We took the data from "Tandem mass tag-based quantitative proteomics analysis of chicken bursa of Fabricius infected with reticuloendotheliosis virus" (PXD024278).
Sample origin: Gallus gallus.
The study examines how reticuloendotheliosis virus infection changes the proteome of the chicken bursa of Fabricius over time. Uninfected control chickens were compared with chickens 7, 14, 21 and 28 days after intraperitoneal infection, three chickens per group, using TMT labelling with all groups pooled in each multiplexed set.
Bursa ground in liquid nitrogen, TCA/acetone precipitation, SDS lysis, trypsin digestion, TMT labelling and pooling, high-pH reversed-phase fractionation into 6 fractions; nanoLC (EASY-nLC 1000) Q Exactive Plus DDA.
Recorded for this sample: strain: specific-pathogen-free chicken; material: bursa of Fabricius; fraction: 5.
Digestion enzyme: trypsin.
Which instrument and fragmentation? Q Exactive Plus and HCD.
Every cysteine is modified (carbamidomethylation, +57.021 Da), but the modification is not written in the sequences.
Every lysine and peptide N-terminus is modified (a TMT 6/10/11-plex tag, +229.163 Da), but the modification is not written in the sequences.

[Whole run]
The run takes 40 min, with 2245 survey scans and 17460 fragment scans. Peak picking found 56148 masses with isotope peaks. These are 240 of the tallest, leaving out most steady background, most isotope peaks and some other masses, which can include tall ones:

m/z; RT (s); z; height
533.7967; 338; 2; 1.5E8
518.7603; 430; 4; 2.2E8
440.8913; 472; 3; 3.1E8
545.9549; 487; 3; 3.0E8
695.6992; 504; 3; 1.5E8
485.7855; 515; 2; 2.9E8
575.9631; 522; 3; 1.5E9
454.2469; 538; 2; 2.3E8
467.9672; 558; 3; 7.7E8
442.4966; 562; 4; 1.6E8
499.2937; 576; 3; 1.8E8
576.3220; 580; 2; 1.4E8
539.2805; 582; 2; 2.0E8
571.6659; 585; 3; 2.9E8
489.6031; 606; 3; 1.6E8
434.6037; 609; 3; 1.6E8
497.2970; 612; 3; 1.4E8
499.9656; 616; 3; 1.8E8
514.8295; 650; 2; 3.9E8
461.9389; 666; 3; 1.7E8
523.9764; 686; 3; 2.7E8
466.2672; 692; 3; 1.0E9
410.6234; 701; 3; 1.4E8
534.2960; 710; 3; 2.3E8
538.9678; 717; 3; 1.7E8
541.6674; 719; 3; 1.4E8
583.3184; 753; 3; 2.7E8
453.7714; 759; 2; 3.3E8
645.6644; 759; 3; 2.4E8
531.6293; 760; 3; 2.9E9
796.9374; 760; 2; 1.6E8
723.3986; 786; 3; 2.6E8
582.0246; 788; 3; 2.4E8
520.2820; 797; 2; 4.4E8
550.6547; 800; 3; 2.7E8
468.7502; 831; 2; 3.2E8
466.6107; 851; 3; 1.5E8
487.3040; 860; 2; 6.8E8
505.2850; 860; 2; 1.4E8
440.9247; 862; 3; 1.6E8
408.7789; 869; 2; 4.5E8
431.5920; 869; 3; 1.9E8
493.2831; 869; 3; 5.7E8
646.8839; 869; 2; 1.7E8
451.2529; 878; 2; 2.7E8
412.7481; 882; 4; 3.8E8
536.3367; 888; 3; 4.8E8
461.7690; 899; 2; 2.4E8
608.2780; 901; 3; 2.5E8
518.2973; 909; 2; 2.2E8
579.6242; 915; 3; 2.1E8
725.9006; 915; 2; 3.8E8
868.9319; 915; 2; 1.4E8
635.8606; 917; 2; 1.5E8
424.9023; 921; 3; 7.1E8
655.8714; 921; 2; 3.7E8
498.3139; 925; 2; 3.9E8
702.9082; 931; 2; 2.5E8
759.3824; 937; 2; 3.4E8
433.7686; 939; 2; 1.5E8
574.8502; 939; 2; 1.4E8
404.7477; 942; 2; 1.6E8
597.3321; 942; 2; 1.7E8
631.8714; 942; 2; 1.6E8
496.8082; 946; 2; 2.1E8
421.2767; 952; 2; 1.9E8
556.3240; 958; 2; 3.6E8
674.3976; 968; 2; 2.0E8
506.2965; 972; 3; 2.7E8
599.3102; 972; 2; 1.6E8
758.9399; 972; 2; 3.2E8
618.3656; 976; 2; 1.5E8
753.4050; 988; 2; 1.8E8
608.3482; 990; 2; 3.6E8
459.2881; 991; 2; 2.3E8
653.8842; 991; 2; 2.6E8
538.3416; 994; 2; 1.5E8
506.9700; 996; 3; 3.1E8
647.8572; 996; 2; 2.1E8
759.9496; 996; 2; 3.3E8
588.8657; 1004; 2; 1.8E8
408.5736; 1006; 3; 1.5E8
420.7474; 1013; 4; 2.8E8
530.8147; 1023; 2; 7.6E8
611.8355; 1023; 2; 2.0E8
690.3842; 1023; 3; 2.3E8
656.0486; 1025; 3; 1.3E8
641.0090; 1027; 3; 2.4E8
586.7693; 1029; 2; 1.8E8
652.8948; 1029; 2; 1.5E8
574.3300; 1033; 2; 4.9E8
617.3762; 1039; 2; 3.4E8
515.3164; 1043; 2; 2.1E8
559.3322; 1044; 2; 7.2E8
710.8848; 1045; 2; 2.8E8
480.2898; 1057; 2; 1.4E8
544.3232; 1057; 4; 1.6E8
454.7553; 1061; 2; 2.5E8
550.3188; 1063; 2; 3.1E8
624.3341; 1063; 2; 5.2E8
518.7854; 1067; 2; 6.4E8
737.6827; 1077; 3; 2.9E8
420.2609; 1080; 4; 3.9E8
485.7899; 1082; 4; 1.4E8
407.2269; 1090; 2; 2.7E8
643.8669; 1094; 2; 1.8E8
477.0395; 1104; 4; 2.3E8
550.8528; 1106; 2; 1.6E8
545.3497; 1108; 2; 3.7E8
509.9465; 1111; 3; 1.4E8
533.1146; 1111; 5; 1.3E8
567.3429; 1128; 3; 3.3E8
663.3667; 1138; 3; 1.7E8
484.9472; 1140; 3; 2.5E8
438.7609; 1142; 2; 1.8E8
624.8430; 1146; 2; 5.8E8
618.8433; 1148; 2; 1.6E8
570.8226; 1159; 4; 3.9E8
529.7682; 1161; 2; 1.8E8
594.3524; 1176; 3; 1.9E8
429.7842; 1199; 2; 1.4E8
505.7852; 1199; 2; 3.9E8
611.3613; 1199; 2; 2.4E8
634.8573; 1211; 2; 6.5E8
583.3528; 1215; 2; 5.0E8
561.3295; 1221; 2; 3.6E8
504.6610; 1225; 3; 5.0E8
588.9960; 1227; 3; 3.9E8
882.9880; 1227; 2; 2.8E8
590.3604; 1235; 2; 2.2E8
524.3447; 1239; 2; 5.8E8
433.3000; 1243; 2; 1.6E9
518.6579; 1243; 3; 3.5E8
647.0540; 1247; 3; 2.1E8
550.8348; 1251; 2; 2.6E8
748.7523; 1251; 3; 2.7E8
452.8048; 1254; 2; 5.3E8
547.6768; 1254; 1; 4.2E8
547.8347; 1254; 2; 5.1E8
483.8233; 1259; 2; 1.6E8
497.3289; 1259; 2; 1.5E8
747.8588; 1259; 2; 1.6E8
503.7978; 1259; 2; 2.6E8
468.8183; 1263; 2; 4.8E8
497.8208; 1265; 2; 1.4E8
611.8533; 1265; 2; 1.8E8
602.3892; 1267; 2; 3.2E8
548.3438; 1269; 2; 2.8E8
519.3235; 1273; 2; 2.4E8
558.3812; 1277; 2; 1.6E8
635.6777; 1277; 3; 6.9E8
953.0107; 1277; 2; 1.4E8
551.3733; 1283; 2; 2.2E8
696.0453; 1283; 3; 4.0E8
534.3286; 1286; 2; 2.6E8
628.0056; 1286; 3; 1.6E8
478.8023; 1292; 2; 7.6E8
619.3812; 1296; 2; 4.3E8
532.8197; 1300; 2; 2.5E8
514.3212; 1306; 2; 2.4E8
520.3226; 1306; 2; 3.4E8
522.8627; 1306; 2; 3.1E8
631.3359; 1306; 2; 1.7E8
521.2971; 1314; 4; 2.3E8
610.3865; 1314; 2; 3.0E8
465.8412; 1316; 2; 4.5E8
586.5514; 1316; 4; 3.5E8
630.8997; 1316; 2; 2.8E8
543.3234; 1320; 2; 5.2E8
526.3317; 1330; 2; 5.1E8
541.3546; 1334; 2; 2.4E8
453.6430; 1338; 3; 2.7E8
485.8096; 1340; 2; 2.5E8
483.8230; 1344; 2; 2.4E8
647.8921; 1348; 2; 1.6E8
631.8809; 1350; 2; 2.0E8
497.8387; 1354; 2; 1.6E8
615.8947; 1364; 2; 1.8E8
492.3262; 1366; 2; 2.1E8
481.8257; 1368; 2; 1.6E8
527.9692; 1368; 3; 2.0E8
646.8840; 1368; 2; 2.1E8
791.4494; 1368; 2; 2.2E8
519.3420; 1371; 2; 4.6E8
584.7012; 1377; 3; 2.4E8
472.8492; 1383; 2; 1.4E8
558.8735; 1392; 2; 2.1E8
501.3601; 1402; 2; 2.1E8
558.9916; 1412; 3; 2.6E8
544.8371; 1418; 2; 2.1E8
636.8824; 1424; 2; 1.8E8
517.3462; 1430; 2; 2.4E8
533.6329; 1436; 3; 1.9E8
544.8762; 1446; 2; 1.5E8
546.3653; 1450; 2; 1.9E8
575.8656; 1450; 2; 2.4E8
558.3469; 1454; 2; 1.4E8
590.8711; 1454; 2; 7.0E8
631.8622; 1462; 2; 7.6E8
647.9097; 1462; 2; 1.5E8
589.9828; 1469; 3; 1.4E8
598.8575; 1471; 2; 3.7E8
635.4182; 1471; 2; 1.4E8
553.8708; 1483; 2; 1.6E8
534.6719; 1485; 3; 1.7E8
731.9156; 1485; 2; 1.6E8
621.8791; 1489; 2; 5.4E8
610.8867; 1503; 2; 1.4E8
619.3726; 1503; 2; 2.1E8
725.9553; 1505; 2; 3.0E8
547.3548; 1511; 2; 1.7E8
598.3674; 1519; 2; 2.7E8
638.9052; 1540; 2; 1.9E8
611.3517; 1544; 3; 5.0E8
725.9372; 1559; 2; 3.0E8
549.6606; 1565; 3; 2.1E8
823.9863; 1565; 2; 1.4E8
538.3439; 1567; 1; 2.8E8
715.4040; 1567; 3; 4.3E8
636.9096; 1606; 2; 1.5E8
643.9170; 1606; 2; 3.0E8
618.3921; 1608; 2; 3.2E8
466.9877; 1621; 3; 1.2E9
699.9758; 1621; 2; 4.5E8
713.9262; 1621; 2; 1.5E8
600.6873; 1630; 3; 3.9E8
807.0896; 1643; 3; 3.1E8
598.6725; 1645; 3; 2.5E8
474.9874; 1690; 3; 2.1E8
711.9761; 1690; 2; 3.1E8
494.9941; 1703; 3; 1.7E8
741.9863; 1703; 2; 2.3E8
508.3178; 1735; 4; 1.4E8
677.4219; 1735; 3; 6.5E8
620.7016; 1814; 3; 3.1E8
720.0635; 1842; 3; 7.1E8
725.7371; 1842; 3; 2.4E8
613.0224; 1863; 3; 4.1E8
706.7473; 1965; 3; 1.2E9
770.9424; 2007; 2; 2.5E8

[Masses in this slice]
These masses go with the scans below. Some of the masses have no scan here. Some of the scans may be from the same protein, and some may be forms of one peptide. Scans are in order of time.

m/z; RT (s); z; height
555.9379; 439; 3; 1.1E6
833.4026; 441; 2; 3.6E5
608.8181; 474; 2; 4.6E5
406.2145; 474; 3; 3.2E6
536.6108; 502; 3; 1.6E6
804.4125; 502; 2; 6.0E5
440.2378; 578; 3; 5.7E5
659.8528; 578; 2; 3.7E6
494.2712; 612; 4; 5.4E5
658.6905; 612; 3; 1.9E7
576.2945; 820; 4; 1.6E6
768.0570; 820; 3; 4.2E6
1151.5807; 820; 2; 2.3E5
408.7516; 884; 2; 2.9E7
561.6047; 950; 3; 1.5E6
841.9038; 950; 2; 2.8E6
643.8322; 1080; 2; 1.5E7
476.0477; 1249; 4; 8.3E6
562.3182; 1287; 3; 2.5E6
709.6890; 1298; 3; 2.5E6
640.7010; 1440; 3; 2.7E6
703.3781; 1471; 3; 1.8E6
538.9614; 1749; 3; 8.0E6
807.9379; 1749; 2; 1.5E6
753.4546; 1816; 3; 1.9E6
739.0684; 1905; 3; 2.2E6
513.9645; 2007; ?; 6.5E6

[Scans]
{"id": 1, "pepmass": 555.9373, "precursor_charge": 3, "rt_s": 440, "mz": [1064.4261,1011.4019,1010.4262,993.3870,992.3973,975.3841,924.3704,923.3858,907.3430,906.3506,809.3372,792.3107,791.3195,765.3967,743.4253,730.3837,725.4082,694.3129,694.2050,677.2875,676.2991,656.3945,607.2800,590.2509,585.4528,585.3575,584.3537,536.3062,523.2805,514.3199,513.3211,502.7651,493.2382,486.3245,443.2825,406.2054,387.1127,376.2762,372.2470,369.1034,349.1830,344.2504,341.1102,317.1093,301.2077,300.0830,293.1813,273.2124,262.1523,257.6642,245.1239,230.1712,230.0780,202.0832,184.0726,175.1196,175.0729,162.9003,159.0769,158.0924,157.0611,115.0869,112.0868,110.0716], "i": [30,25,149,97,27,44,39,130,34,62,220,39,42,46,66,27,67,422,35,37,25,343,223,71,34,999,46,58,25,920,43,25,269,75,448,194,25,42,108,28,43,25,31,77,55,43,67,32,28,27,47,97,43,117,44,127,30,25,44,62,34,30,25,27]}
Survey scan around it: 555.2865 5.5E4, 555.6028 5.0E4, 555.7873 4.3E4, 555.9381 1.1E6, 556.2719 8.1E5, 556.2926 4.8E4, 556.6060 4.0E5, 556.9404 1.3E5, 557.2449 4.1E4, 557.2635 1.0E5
Assigned peaks: y(1) 175.12, y(2) 262.15, y(3) 349.18, y(4) 406.21, y(5) 493.24, y(6) 607.28, y(7) 694.31, y(8) 809.34, y(9) 923.39, b(1) 301.21, b(2) 372.25, b(3) 443.28, b(4) 514.32, b(5) 585.36, b(6) 656.39, b(7) 743.43, y(1)-17 158.09, y(2)-17 245.12, y(6)-17 590.25, y(7)-18 676.30, y(7)-17 677.29, y(8)-17 792.31, y(9)-17 906.35, y(10)-18 992.40, y(10)-17 993.39, y(11)-17 1064.43, a(1) 273.21, a(2) 344.25, a(4) 486.32, int. SS-18 157.06, int. AS 159.08, int. SS 175.07, int. SN-18 184.07, int. SN 202.08, int. ND 230.08, int. SND 317.11, immonium R-17 112.09, cleaved tag 230.17
Peptide call: AAAAAASNDSNSGSSR, high, 99%
Protein: RNA-binding protein 15 (RBM15, A0A8V1ABA2)

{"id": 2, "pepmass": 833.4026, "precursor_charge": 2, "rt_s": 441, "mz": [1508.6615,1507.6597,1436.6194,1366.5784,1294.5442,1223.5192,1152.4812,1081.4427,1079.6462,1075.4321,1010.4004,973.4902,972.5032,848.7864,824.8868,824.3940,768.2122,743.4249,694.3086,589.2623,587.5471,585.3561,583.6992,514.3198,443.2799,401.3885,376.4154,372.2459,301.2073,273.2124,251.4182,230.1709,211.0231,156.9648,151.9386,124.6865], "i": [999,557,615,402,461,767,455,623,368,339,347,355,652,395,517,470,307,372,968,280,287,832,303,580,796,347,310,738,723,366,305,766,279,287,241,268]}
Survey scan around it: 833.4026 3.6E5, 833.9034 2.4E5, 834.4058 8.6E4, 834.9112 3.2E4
Same neutral mass as scan 1, at another charge and at about the same time. Shared peaks include that scan's b(1), b(2), b(3), b(4), b(5), b(7) and y(7).
Assigned peaks: y(7) 694.31, y(10) 1010.40, y(11) 1081.44, y(12) 1152.48, y(13) 1223.52, y(14) 1294.54, b(1) 301.21, b(2) 372.25, b(3) 443.28, b(4) 514.32, b(5) 585.36, b(7) 743.42, b(9) 972.50, y(6)-18 589.26, a(1) 273.21, precursor-18(2+) 824.39, precursor-17(2+) 824.89, cleaved tag 230.17
Peptide call: AAAAAASNDSNSGSSR, high, 99%
Protein: RNA-binding protein 15 (RBM15, A0A8V1ABA2)

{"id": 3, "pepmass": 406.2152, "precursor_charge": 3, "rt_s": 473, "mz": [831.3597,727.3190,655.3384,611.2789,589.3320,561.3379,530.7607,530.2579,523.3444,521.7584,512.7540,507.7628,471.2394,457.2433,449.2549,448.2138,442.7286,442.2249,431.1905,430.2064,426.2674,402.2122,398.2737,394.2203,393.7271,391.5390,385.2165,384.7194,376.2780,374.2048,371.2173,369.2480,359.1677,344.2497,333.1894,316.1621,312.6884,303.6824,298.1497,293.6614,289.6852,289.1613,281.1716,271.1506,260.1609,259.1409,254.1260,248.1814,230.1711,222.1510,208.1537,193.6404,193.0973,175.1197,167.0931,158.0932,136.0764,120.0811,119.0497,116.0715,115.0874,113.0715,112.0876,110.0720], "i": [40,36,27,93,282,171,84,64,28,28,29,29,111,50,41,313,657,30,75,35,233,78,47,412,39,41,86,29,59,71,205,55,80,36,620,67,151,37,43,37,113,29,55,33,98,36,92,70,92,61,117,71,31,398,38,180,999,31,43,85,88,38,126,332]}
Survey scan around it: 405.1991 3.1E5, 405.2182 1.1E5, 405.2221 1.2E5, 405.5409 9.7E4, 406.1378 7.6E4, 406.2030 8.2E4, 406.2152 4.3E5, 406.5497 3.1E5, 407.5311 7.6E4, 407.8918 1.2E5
Assigned peaks: y(1) 175.12, y(3) 333.19, y(4) 448.21, y(5) 611.28, y(7) 831.36, b(1)(2+) 193.64, b(2)(2+) 222.15, b(3)(2+) 303.68, b(4)(2+) 385.22, b(5)(2+) 442.73, b(6)(2+) 471.24, b(7)(2+) 521.76, y(1)-17 158.09, y(2)-17 259.14, y(3)-17 316.16, y(4)-18 430.21, y(4)-17 431.19, b(2)-17 426.27, b(3)-17 589.33, b(7)-18(2+) 512.75, immonium R-17 112.09, immonium Y 136.08, cleaved tag 230.17
Peptide call: RGYYN[Deamidated]GTR, high, 99%
Protein: Peptidyl-prolyl cis-trans isomerase (PPIL1, A0A1D5PW44)

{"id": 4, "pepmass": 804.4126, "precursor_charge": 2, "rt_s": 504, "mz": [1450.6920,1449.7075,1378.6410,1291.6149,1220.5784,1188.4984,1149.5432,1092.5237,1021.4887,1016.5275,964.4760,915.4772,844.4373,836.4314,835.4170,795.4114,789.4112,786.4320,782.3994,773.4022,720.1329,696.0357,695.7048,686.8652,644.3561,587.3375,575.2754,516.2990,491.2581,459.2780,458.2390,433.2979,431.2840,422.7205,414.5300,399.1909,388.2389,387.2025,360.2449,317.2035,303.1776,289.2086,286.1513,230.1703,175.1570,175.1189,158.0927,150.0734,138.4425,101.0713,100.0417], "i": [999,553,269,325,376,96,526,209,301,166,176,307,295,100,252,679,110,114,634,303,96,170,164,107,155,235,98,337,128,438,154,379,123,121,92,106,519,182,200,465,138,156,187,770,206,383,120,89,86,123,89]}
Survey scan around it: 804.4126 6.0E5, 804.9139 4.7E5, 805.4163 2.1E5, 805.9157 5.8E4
Assigned peaks: y(1) 175.12, y(2) 303.18, y(4) 491.26, y(8) 835.42, y(9) 964.48, y(10) 1021.49, y(11) 1092.52, y(12) 1149.54, y(12)(2+) 575.28, y(13) 1220.58, y(14) 1291.61, b(1) 317.20, b(2) 388.24, b(3) 459.28, b(4) 516.30, b(5) 587.34, b(6) 644.36, b(7) 773.40, b(8) 844.44, b(9) 915.48, b(10) 1016.53, y(1)-17 158.09, y(2)-17 286.15, y(3)-17 387.20, a(1) 289.21, a(2) 360.24, a(3) 431.28, precursor-18(2+) 795.41, immonium Q 101.07, cleaved tag 230.17
Peptide call: SAAGAGEAATTSTQR, high, 99%
Protein: RNA-binding protein 15 (RBM15, A0A8V1ABA2)

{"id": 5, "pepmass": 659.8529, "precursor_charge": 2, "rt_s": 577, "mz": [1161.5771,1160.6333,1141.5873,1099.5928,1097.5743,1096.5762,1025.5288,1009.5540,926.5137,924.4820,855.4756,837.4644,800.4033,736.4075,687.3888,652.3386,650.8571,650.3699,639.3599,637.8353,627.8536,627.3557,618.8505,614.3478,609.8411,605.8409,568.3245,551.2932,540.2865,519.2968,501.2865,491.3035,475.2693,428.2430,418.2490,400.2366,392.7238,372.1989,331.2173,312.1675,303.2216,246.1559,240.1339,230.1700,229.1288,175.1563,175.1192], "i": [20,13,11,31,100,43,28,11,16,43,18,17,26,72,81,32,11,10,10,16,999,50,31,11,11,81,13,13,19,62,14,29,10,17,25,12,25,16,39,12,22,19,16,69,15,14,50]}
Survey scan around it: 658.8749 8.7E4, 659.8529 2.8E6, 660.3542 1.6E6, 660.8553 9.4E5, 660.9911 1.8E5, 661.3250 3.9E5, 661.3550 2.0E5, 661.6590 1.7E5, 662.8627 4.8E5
Assigned peaks: y(1) 175.12, y(2) 246.16, y(8) 800.40, b(1) 331.22, b(2) 418.25, b(3) 519.30, b(5) 687.39, b(7) 855.48, b(8) 926.51, y(2)-17 229.13, y(7)-64 639.36, y(8)-64 736.41, y(10)-64 924.48, b(2)-18 400.24, b(3)-18 501.29, b(7)-18 837.46, b(9)-64 1009.55, a(1) 303.22, a(3) 491.30, precursor-64(2+) 627.85, cleaved tag 230.17
Peptide call: TSTPAPAAM[Oxidation]AR, high, 99%
Protein: Nuclear pore complex protein Nup214 (NUP214, A0A8V1AHN3)

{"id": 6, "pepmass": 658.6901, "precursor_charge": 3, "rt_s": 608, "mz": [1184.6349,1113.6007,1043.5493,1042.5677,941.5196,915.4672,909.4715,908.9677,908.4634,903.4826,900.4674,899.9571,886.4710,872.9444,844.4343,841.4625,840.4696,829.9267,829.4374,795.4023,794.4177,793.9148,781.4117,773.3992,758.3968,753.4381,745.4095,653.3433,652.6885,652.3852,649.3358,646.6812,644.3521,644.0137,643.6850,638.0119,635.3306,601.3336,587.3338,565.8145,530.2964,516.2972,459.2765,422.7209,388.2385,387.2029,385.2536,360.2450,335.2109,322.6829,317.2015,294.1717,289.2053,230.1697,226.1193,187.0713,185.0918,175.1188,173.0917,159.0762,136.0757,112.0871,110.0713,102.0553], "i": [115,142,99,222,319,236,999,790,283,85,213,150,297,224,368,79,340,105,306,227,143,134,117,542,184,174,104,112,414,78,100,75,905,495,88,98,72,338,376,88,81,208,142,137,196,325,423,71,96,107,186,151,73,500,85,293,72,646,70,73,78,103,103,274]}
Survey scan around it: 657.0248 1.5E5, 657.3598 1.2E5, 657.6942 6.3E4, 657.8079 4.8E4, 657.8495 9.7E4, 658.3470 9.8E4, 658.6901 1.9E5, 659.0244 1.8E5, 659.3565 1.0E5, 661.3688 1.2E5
Compared with scan 4, the neutral mass is about 366.24 Da heavier. The peaks in common include that scan's b(3), b(4), b(5), b(6), b(7), b(8), b(9) and y(1). Shifted by that mass, divided by the ion's charge: scan 4's y(12)(2+) to 758.40 (y(15)(2+) here).
Assigned peaks: y(1) 175.12, y(3) 385.25, y(5)(2+) 335.21, y(9)(2+) 530.30, y(10)(2+) 565.81, y(11)(2+) 601.33, y(15)(2+) 758.40, y(16)(2+) 793.91, y(17)(2+) 829.44, b(1) 317.20, b(2) 388.24, b(3) 459.28, b(4) 516.30, b(5) 587.33, b(6) 644.35, b(7) 773.40, b(8) 844.43, b(9) 915.47, b(15)(2+) 795.40, b(17)(2+) 900.47, y(5)-17 652.39, y(6)-17 753.44, y(7)-17 840.47, y(8)-17 941.52, y(9)-17 1042.57, y(10)-17 1113.60, y(11)-17 1184.63, a(1) 289.21, a(2) 360.25, precursor-18(3+) 652.69, int. GE-28 159.08, int. AT 173.09, int. GE 187.07, immonium E 102.06, immonium R-17 112.09, cleaved tag 230.17, y(16)(2+) iso1 794.42
Peptide call: SAAGAGEAATTSTQRPLR, high, 99%
Protein: RNA-binding protein 15 (RBM15, A0A8V1ABA2)

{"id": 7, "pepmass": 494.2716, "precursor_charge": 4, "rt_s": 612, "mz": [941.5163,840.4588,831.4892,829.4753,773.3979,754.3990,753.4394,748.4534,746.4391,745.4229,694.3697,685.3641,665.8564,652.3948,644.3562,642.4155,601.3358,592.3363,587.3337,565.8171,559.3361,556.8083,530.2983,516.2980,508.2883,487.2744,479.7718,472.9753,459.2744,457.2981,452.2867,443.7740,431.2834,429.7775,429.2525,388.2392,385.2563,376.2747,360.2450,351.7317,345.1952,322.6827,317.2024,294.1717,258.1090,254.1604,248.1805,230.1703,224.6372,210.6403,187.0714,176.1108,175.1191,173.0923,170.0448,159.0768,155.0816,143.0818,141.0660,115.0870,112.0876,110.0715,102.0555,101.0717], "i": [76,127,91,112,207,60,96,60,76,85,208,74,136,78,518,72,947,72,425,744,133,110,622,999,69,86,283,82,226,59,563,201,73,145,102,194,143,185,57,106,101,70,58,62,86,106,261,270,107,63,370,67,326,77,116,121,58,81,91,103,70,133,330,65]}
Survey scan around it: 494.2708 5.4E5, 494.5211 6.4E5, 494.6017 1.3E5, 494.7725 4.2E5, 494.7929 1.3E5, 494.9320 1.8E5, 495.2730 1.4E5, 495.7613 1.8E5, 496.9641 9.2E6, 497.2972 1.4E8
The same neutral mass as scan 6, in a different charge state and at about the same time. The peaks in common include that scan's b(5), b(6), b(7), y(1), y(3), y(9)(2+), y(10)(2+) and y(11)(2+).
Assigned peaks: y(1) 175.12, y(3) 385.26, y(7)(2+) 429.25, y(8)(2+) 479.77, y(9)(2+) 530.30, y(10)(2+) 565.82, y(11)(2+) 601.34, y(12)(2+) 665.86, y(13)(2+) 694.37, b(1) 317.20, b(2) 388.24, b(3) 459.27, b(4) 516.30, b(5) 587.33, b(6) 644.36, b(7) 773.40, y(5)-17 652.39, y(6)-17 753.44, y(8)-17 941.52, y(10)-18(2+) 556.81, y(11)-18(2+) 592.34, y(13)-18(2+) 685.36, a(2) 360.25, a(3) 431.28, a(5) 559.34, int. AA-28 115.09, int. AA 143.08, int. AT-18 155.08, int. GE-28 159.08, int. AT 173.09, int. GE 187.07, int. RP 254.16, int. AGE 258.11, immonium Q 101.07, immonium E 102.06, immonium R-17 112.09, cleaved tag 230.17
Peptide call: SAAGAGEAATTSTQRPLR, high, 99%
Protein: RNA-binding protein 15 (RBM15, A0A8V1ABA2)

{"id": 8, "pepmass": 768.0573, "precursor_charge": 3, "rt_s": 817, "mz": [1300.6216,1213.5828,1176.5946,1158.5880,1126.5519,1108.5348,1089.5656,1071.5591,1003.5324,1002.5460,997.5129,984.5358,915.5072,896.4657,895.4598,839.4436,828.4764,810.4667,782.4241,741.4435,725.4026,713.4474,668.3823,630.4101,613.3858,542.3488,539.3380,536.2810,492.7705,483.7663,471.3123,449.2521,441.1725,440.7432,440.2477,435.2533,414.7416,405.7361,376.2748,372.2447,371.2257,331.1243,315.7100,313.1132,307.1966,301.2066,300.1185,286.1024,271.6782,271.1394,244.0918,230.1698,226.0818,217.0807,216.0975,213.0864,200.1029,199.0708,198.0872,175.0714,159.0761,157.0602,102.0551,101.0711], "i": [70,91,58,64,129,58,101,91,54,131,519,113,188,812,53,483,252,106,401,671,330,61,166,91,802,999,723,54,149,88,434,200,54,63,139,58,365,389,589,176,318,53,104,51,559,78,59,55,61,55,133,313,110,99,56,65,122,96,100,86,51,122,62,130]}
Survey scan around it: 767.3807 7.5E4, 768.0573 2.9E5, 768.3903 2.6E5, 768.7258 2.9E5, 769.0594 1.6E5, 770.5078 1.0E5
Assigned peaks: y(1) 376.27, y(2) 539.34, y(3) 668.38, y(4) 725.40, y(5) 782.42, y(6) 839.44, y(7) 896.47, y(8) 997.51, y(9) 1126.55, y(10) 1213.58, y(11) 1300.62, b(1) 301.21, b(2) 372.24, b(3) 471.31, b(4) 542.35, b(5) 613.39, b(6) 741.44, b(7) 828.48, b(8) 915.51, b(9) 1002.55, b(10) 1089.57, b(11) 1176.59, y(9)-18 1108.53, b(7)-18 810.47, b(9)-18 984.54, b(10)-18 1071.56, b(11)-18 1158.59, a(6) 713.45, int. SS-18 157.06, int. TG 159.08, int. SS 175.07, int. QS-18 198.09, int. SE-18 199.07, int. AQ 200.10, int. QS 216.10, int. SE 217.08, int. GGE-18 226.08, int. GGE 244.09, int. AAQ 271.14, immonium Q 101.07, immonium E 102.06, cleaved tag 230.17
Peptide call: AAVAAQSSSSSETGGGGEYK, high, 99%
Protein: RNA-binding protein 15 (RBM15, A0A8V1ABA2)

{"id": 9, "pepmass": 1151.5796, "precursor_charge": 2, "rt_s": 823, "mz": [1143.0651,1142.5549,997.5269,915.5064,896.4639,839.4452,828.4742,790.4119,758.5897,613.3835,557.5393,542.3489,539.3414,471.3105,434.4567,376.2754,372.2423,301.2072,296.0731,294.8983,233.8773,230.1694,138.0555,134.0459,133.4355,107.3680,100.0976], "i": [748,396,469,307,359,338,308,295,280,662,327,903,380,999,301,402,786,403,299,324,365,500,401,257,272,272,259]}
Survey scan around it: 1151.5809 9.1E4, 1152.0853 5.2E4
The same neutral mass as scan 8, at another charge and at about the same time. The peaks in common include that scan's b(4), b(5), b(7), b(8), y(1), y(2), y(6) and y(7).
Assigned peaks: y(1) 376.28, y(2) 539.34, y(6) 839.45, y(7) 896.46, b(1) 301.21, b(2) 372.24, b(3) 471.31, b(4) 542.35, b(5) 613.38, b(7) 828.47, b(8) 915.51, precursor-17(2+) 1143.07, cleaved tag 230.17
Peptide call: AAVAAQSSSSSETGGGGEYK, high, 99%
Protein: RNA-binding protein 15 (RBM15, A0A8V1ABA2)

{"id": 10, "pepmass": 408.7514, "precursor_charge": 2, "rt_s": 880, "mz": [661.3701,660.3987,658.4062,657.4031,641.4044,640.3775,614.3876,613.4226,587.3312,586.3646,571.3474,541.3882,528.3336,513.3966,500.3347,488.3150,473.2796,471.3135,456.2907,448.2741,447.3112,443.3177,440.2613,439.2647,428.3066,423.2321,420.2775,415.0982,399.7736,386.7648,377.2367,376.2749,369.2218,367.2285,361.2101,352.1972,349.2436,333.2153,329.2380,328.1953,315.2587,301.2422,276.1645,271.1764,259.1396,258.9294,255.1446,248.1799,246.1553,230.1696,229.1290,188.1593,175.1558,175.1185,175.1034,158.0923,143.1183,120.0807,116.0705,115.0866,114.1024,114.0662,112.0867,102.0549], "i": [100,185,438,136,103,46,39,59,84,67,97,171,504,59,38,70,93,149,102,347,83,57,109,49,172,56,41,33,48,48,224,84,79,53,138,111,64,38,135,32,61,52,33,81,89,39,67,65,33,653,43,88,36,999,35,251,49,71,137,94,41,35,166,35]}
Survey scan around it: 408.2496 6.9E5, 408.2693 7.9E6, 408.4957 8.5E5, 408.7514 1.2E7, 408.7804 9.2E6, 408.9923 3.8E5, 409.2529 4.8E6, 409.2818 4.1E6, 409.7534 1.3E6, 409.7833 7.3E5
Assigned peaks: none
Peptide call: unknown

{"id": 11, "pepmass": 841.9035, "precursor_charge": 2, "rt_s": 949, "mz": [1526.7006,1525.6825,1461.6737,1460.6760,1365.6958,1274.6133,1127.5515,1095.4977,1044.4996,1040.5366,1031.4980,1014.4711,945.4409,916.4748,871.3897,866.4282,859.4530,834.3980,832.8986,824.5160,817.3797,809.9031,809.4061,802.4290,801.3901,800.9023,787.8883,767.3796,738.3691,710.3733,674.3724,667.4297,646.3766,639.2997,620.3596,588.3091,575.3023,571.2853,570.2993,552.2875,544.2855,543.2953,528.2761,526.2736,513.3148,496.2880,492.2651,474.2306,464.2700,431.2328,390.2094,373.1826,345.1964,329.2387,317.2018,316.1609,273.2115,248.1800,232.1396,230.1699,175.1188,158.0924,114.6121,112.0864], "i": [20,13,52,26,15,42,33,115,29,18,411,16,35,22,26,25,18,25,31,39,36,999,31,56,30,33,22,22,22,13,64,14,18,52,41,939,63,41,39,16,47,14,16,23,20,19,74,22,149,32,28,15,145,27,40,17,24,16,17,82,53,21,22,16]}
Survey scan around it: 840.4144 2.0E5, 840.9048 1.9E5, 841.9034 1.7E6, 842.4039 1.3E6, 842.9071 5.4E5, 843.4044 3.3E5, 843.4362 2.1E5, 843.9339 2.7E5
Assigned peaks: y(1) 175.12, y(2) 232.14, y(4) 390.21, y(6) 588.31, y(9) 817.38, y(10) 945.44, y(11) 1044.50, b(1) 345.20, b(2) 492.27, b(3) 639.30, b(4) 738.37, b(5) 866.43, b(8) 1095.50, y(1)-17 158.09, y(3)-17 316.16, y(4)-17 373.18, y(5)-17 474.23, y(6)-18 570.30, y(6)-17 571.29, y(13)-64 1274.61, b(3)-64 575.30, b(4)-64 674.37, b(5)-64 802.43, b(6)-64 859.45, b(7)-64 916.47, b(8)-64 1031.50, a(1) 317.20, a(2) 464.27, a(4) 710.37, precursor-64(2+) 809.90, precursor-18(2+) 832.90, immonium R-17 112.09, cleaved tag 230.17
Peptide call: DFM[Oxidation]VQGGDPTGTGR, high, 99%
Protein: Peptidyl-prolyl cis-trans isomerase (PPIL1, A0A1D5PW44)

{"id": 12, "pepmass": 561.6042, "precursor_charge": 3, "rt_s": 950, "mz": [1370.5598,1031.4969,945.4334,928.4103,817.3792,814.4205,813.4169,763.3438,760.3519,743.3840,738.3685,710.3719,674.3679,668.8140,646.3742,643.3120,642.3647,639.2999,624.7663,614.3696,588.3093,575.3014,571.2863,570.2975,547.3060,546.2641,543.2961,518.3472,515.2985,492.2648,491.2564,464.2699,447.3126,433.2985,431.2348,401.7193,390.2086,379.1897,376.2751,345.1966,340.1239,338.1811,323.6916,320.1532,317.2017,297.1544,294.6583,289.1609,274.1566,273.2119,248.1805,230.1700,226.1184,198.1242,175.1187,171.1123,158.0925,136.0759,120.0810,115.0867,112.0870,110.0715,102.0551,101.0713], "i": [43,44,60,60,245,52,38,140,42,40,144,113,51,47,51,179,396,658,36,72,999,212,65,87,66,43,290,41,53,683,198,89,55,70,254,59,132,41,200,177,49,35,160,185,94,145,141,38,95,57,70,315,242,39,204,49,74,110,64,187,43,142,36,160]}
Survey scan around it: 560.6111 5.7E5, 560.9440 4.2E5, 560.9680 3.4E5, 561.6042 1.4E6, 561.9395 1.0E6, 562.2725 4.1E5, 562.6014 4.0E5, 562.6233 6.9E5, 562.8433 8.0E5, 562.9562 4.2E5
Same neutral mass as scan 11, in a different charge state and at about the same time. Shared peaks include that scan's b(2), b(3), b(4), y(1), y(4), y(6), y(9) and y(10).
Assigned peaks: y(1) 175.12, y(4) 390.21, y(5) 491.26, y(6) 588.31, y(6)(2+) 294.66, y(8) 760.35, y(9) 817.38, y(10) 945.43, b(1) 345.20, b(2) 492.26, b(3) 639.30, b(4) 738.37, y(1)-17 158.09, y(6)-18 570.30, y(6)-17 571.29, y(10)-17 928.41, b(3)-64 575.30, b(4)-64 674.37, b(8)-64 1031.50, a(1) 317.20, a(2) 464.27, a(4) 710.37, immonium Q 101.07, immonium R-17 112.09, immonium F 120.08, cleaved tag 230.17
Peptide call: DFM[Oxidation]VQGGDPTGTGR, high, 99%
Protein: Peptidyl-prolyl cis-trans isomerase (PPIL1, A0A1D5PW44)
Likely co-fragmented peptide: SPEVPQAVPDGQAR (3+), giving y(4) 431.23, b(3) 543.30, y(5) 546.26, b(4) 642.36, y(6) 643.31, y(8) 813.42

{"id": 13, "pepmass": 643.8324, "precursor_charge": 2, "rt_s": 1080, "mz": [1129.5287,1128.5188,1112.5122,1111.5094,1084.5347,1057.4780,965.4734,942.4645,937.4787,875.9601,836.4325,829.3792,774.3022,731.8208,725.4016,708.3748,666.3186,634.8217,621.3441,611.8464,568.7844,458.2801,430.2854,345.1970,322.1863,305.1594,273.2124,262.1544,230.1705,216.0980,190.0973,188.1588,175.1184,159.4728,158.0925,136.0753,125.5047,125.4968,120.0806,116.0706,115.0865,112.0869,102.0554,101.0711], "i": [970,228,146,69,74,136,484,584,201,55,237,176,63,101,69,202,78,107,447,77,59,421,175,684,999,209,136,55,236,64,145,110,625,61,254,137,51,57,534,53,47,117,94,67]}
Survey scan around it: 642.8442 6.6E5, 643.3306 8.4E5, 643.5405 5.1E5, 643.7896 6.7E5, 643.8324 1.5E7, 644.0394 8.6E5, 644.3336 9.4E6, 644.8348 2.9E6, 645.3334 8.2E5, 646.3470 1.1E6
Assigned peaks: y(1) 175.12, y(2) 322.19, y(5) 666.32, y(6) 829.38, y(7) 942.46, b(1) 345.20, b(2) 458.28, b(3) 621.34, b(4) 708.37, b(5) 836.43, b(6) 965.47, y(1)-17 158.09, y(2)-17 305.16, a(2) 430.29, a(6) 937.48, precursor-18(2+) 634.82, int. SQ 216.10, immonium Q 101.07, immonium E 102.06, immonium R-17 112.09, immonium F 120.08, immonium Y 136.08, cleaved tag 230.17
Peptide call: DIYSQEFR, high, 99%
Protein: Putative helicase MOV-10 (MOV10, Q5ZKD7)

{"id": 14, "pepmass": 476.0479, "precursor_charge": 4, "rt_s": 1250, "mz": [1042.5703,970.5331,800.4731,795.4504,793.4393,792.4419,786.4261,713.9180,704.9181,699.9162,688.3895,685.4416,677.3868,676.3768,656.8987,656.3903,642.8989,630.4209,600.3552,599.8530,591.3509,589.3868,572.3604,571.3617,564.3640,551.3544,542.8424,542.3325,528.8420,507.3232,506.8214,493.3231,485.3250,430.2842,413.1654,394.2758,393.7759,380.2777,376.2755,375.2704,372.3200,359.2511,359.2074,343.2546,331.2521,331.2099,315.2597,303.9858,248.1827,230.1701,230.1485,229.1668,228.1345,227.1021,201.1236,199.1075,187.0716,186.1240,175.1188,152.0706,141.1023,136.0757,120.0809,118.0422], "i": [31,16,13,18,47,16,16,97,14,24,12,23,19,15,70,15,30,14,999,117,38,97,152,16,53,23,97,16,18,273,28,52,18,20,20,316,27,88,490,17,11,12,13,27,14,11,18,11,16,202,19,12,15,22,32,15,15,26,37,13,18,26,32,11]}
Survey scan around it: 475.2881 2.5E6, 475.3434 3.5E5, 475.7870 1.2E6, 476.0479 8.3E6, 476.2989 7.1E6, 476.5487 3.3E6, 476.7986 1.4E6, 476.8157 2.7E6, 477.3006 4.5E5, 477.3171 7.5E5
Assigned peaks: none
Peptide call: unidentified

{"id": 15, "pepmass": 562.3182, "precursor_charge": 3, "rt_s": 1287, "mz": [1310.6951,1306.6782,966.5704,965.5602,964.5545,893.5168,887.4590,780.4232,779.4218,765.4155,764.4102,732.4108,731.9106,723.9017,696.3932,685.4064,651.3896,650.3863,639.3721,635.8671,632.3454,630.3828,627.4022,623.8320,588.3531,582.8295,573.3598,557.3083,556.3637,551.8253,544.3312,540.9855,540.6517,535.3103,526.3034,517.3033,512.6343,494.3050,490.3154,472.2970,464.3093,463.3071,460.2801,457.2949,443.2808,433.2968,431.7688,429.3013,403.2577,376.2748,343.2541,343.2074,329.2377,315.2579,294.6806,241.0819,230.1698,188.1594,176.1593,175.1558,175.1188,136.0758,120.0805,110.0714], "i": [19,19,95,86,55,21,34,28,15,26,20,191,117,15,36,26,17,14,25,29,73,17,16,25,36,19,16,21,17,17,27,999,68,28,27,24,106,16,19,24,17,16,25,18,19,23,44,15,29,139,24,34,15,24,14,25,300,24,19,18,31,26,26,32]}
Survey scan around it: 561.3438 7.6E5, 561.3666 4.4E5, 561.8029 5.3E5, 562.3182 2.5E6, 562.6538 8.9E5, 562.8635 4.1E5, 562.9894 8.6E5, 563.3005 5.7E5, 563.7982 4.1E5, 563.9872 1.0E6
Assigned peaks: y(1) 376.27, y(3) 588.35, y(3)(2+) 294.68, y(4) 685.41, y(4)(2+) 343.21, b(2) 443.28, b(3) 556.36, b(6) 887.46, cleaved tag 230.17
Peptide call: NVLCGNIPPDK, low, 55%
Protein: Transcription elongation factor (TCEA1, A0A8V0XD38), if the peptide is right

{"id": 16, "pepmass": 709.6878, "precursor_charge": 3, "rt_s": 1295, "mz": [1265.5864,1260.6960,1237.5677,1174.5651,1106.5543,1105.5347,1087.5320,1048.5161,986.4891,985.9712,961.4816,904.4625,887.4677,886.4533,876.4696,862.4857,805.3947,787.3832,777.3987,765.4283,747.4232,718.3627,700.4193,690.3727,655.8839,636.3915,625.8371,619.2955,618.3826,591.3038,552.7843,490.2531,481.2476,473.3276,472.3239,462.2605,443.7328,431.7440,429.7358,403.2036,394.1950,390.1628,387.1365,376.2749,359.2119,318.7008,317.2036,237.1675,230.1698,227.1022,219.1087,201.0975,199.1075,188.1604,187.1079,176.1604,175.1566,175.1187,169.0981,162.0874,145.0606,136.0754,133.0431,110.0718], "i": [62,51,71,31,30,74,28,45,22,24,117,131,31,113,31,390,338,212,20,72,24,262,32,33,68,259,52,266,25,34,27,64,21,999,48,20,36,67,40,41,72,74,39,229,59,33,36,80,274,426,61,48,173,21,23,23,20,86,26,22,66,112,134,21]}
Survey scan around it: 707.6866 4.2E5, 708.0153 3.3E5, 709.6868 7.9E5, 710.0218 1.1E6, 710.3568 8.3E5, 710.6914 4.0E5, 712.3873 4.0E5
Assigned peaks: y(1) 376.27, y(2) 473.33, y(2)(2+) 237.17, y(3) 636.39, y(3)(2+) 318.70, y(4) 765.43, y(5) 862.49, y(5)(2+) 431.74, b(1) 359.21, b(2) 490.25, b(3) 619.30, b(4) 718.36, b(5) 805.39, b(6) 904.46, b(7) 961.48, b(8) 1048.52, b(9) 1105.53, y(3)-18 618.38, y(4)-18 747.42, b(5)-18 787.38, b(6)-18 886.45, b(9)-18 1087.53, a(2) 462.26, a(3) 591.30, a(4) 690.37, a(5) 777.40, a(6) 876.47, int. GS 145.06, int. VS-18 169.10, int. VS 187.11, int. PE-28 199.11, int. PE 227.10, int. PEY 390.16, immonium C(cam) 133.04, immonium Y 136.08, cleaved tag 230.17
Peptide call: EMEVSVGSGCPEYPK, high, 99%
Protein: Bridging integrator 2 (BIN2, A0A8V1A1Z3)

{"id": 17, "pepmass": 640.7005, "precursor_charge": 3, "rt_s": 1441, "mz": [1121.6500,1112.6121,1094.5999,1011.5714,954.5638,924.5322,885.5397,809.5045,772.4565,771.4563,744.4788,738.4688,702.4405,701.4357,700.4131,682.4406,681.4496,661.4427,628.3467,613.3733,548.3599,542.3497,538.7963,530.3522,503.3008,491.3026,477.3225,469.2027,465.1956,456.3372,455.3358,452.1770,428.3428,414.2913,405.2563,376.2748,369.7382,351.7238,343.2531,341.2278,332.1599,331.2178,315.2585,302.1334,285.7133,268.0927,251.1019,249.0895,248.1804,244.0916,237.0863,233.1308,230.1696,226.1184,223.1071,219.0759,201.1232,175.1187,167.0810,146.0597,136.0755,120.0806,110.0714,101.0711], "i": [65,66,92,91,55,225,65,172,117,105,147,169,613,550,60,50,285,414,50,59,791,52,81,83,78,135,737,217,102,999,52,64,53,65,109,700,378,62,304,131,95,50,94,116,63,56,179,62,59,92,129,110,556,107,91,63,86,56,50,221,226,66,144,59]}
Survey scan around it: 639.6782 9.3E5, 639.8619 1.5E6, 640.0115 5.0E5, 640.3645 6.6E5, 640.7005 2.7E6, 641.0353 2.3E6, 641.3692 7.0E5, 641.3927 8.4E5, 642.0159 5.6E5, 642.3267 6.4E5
Assigned peaks: y(1) 376.27, y(2) 477.32, y(3) 548.36, y(4) 661.44, b(1) 343.25, b(2) 456.34, b(4) 681.45, b(5) 738.47, b(6) 809.50, b(7) 924.53, b(8) 1011.57, b(9) 1112.61, y(3)-18 530.35, y(5)-64 744.48, b(9)-18 1094.60, a(1) 315.26, a(2) 428.34, int. PQ 226.12, int. GAD 244.09, int. TM[Oxidation] 249.09, int. PQGAD 469.20, immonium Q 101.07, cleaved tag 230.17
Peptide call: IIPQGADSTM[Oxidation]LATK, high, 99%
Protein: Nuclear pore complex protein Nup214 (NUP214, A0A8V1AHN3)

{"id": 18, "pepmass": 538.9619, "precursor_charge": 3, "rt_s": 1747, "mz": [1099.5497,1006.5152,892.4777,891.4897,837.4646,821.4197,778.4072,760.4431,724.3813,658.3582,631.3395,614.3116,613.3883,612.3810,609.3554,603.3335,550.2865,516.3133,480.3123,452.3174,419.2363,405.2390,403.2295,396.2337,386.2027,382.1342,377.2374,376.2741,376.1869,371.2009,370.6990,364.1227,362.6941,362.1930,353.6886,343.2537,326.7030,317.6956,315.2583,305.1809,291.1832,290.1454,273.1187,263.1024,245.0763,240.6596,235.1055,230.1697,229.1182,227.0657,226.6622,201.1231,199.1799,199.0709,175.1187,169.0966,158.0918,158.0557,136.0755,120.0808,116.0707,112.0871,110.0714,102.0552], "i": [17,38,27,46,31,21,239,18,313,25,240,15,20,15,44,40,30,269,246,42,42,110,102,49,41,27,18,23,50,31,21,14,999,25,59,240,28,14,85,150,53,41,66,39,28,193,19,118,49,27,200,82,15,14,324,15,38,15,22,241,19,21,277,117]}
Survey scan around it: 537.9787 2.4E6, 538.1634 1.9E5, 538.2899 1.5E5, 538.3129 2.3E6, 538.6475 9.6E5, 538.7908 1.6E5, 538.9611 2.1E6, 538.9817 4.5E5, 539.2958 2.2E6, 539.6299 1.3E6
Assigned peaks: y(1) 175.12, y(2) 290.15, y(3) 403.23, y(4) 516.31, y(5) 631.34, y(6) 778.41, y(7) 891.49, y(8) 1006.52, b(1) 343.25, b(2) 480.31, b(2)(2+) 240.66, b(3) 609.36, b(3)(2+) 305.18, b(4) 724.38, b(4)(2+) 362.69, b(5) 837.46, b(5)(2+) 419.24, b(7)(2+) 550.29, y(1)-17 158.09, y(2)-17 273.12, y(3)-17 386.20, y(5)-17 614.31, b(4)-18(2+) 353.69, a(1) 315.26, a(2) 452.32, int. DI-28 201.12, int. ED-18 227.07, int. DI 229.12, int. FD-28 235.11, int. ED 245.08, int. FD 263.10, int. HED-18 364.12, int. DIF 376.19, int. HED 382.13, immonium E 102.06, immonium H 110.07, immonium R-17 112.09, immonium F 120.08, cleaved tag 230.17
Peptide call: IHEDIFDIIDR, high, 99%
Protein: Tubulin gamma chain (TUBG1, A0A8V0ZQB5)

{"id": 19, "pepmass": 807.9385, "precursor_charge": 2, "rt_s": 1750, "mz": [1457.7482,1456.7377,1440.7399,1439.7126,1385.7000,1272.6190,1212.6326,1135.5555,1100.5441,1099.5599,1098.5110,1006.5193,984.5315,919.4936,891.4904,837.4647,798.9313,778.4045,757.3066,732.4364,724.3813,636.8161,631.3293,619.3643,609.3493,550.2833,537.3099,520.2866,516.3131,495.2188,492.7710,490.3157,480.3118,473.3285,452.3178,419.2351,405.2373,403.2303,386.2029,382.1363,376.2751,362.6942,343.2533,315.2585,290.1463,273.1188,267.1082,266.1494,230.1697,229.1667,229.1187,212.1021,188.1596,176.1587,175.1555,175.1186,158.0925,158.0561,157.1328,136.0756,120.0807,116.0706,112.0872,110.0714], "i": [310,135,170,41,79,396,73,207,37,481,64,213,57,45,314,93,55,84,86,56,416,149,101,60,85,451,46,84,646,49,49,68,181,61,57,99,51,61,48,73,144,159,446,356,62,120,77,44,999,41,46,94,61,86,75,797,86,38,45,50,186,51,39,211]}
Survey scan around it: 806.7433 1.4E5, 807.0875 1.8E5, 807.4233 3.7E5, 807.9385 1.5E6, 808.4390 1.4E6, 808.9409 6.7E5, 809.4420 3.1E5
Same neutral mass as scan 18, in a different charge state and at about the same time. The peaks in common include that scan's b(7)(2+), y(1), y(2), y(3), y(4), y(6), y(7) and y(8).
Assigned peaks: y(1) 175.12, y(2) 290.15, y(3) 403.23, y(4) 516.31, y(6) 778.40, y(7) 891.49, y(8) 1006.52, y(9) 1135.56, y(10) 1272.62, y(10)(2+) 636.82, b(1) 343.25, b(2) 480.31, b(3) 609.35, b(4) 724.38, b(5) 837.46, b(5)(2+) 419.24, b(6) 984.53, b(6)(2+) 492.77, b(7) 1099.56, b(7)(2+) 550.28, b(8) 1212.63, b(10) 1440.74, y(1)-17 158.09, y(2)-17 273.12, y(3)-17 386.20, a(1) 315.26, a(2) 452.32, precursor-18(2+) 798.93, int. DI 229.12, int. HE 267.11, int. HED 382.14, int. HEDI 495.22, immonium H 110.07, immonium R-17 112.09, immonium F 120.08, cleaved tag 230.17
Peptide call: IHEDIFDIIDR, high, 99%
Protein: Tubulin gamma chain (TUBG1, A0A8V0ZQB5)

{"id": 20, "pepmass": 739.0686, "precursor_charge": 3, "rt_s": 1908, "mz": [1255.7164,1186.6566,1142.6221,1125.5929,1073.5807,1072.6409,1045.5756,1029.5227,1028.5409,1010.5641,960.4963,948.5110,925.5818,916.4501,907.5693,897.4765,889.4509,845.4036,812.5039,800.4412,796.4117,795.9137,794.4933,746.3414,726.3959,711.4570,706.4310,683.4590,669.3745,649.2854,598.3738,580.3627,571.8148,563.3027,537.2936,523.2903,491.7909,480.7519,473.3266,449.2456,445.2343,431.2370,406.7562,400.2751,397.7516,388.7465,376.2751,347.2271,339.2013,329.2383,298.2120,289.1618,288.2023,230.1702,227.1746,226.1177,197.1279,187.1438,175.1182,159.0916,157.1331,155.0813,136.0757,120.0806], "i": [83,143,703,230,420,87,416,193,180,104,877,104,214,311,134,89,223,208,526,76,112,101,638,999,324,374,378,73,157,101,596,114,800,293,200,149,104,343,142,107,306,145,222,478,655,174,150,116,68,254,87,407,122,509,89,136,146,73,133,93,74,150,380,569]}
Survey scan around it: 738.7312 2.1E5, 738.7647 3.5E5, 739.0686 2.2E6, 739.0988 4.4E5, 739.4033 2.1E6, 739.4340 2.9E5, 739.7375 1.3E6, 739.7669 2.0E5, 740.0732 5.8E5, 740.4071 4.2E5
Assigned peaks: y(1) 175.12, y(2) 289.16, y(6) 649.29, y(7) 746.34, y(8) 845.40, y(9) 916.45, y(10) 1029.52, y(11) 1142.62, y(11)(2+) 571.81, y(12) 1255.72, b(1) 329.24, b(2) 400.28, b(5) 669.37, b(6) 726.40, b(7) 889.45, b(8) 960.50, b(9) 1073.58, b(10) 1186.66, y(11)-17 1125.59, y(11)-17(2+) 563.30, int. GP 155.08, int. VP 197.13, int. AGP 226.12, int. IL 227.17, int. AIL 298.21, immonium Y 136.08, cleaved tag 230.17
Peptide call: VAGPN[Deamidated]GYAILLAVPGTSDNR, fairly high, 95%
Protein: RNA-binding protein 15 (RBM15, A0A8V1ABA2)

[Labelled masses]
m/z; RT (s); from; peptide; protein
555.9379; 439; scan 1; AAAAAASNDSNSGSSR; RBM15
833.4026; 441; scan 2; AAAAAASNDSNSGSSR; RBM15
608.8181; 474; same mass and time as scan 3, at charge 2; RGYYN[Deamidated]GTR; PPIL1
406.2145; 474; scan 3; RGYYN[Deamidated]GTR; PPIL1
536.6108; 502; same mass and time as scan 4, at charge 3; SAAGAGEAATTSTQR; RBM15
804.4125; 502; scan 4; SAAGAGEAATTSTQR; RBM15
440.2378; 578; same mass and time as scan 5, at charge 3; TSTPAPAAM[Oxidation]AR; NUP214
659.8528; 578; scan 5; TSTPAPAAM[Oxidation]AR; NUP214
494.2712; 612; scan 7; SAAGAGEAATTSTQRPLR; RBM15
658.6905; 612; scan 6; SAAGAGEAATTSTQRPLR; RBM15
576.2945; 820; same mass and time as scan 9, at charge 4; AAVAAQSSSSSETGGGGEYK; RBM15
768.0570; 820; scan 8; AAVAAQSSSSSETGGGGEYK; RBM15
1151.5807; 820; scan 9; AAVAAQSSSSSETGGGGEYK; RBM15
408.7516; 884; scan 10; not assigned; -
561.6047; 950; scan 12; DFM[Oxidation]VQGGDPTGTGR; PPIL1
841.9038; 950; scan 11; DFM[Oxidation]VQGGDPTGTGR; PPIL1
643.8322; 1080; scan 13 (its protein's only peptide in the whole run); DIYSQEFR; MOV10 (rests on one peptide)
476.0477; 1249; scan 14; not assigned; -
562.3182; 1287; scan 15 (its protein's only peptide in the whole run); NVLCGNIPPDK (uncertain); TCEA1, if the peptide is right (rests on one peptide)
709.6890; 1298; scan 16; EMEVSVGSGCPEYPK; BIN2
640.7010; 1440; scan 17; IIPQGADSTM[Oxidation]LATK; NUP214
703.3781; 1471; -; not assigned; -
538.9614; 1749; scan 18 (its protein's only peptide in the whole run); IHEDIFDIIDR; TUBG1 (rests on one peptide)
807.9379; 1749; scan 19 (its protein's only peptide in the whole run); IHEDIFDIIDR; TUBG1 (rests on one peptide)
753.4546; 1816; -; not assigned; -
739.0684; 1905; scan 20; VAGPN[Deamidated]GYAILLAVPGTSDNR; RBM15
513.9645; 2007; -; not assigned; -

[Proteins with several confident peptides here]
- Scans 1, 2, 4, 6, 7, 8, 9 and 20: 5 peptides of RNA-binding protein 15 (RBM15, A0A8V1ABA2). These scans cover residues 53-68, 122-141 and 850-887 of its 955 residues.
- Scans 3, 11 and 12: 2 peptides of Peptidyl-prolyl cis-trans isomerase (PPIL1, A0A1D5PW44). These scans cover residues 45-52 and 59-72 of its 166 residues.
- Scans 5 and 17: 2 peptides of Nuclear pore complex protein Nup214 (NUP214, A0A8V1AHN3). These scans cover residues 632-642 and 1045-1058 of its 2080 residues.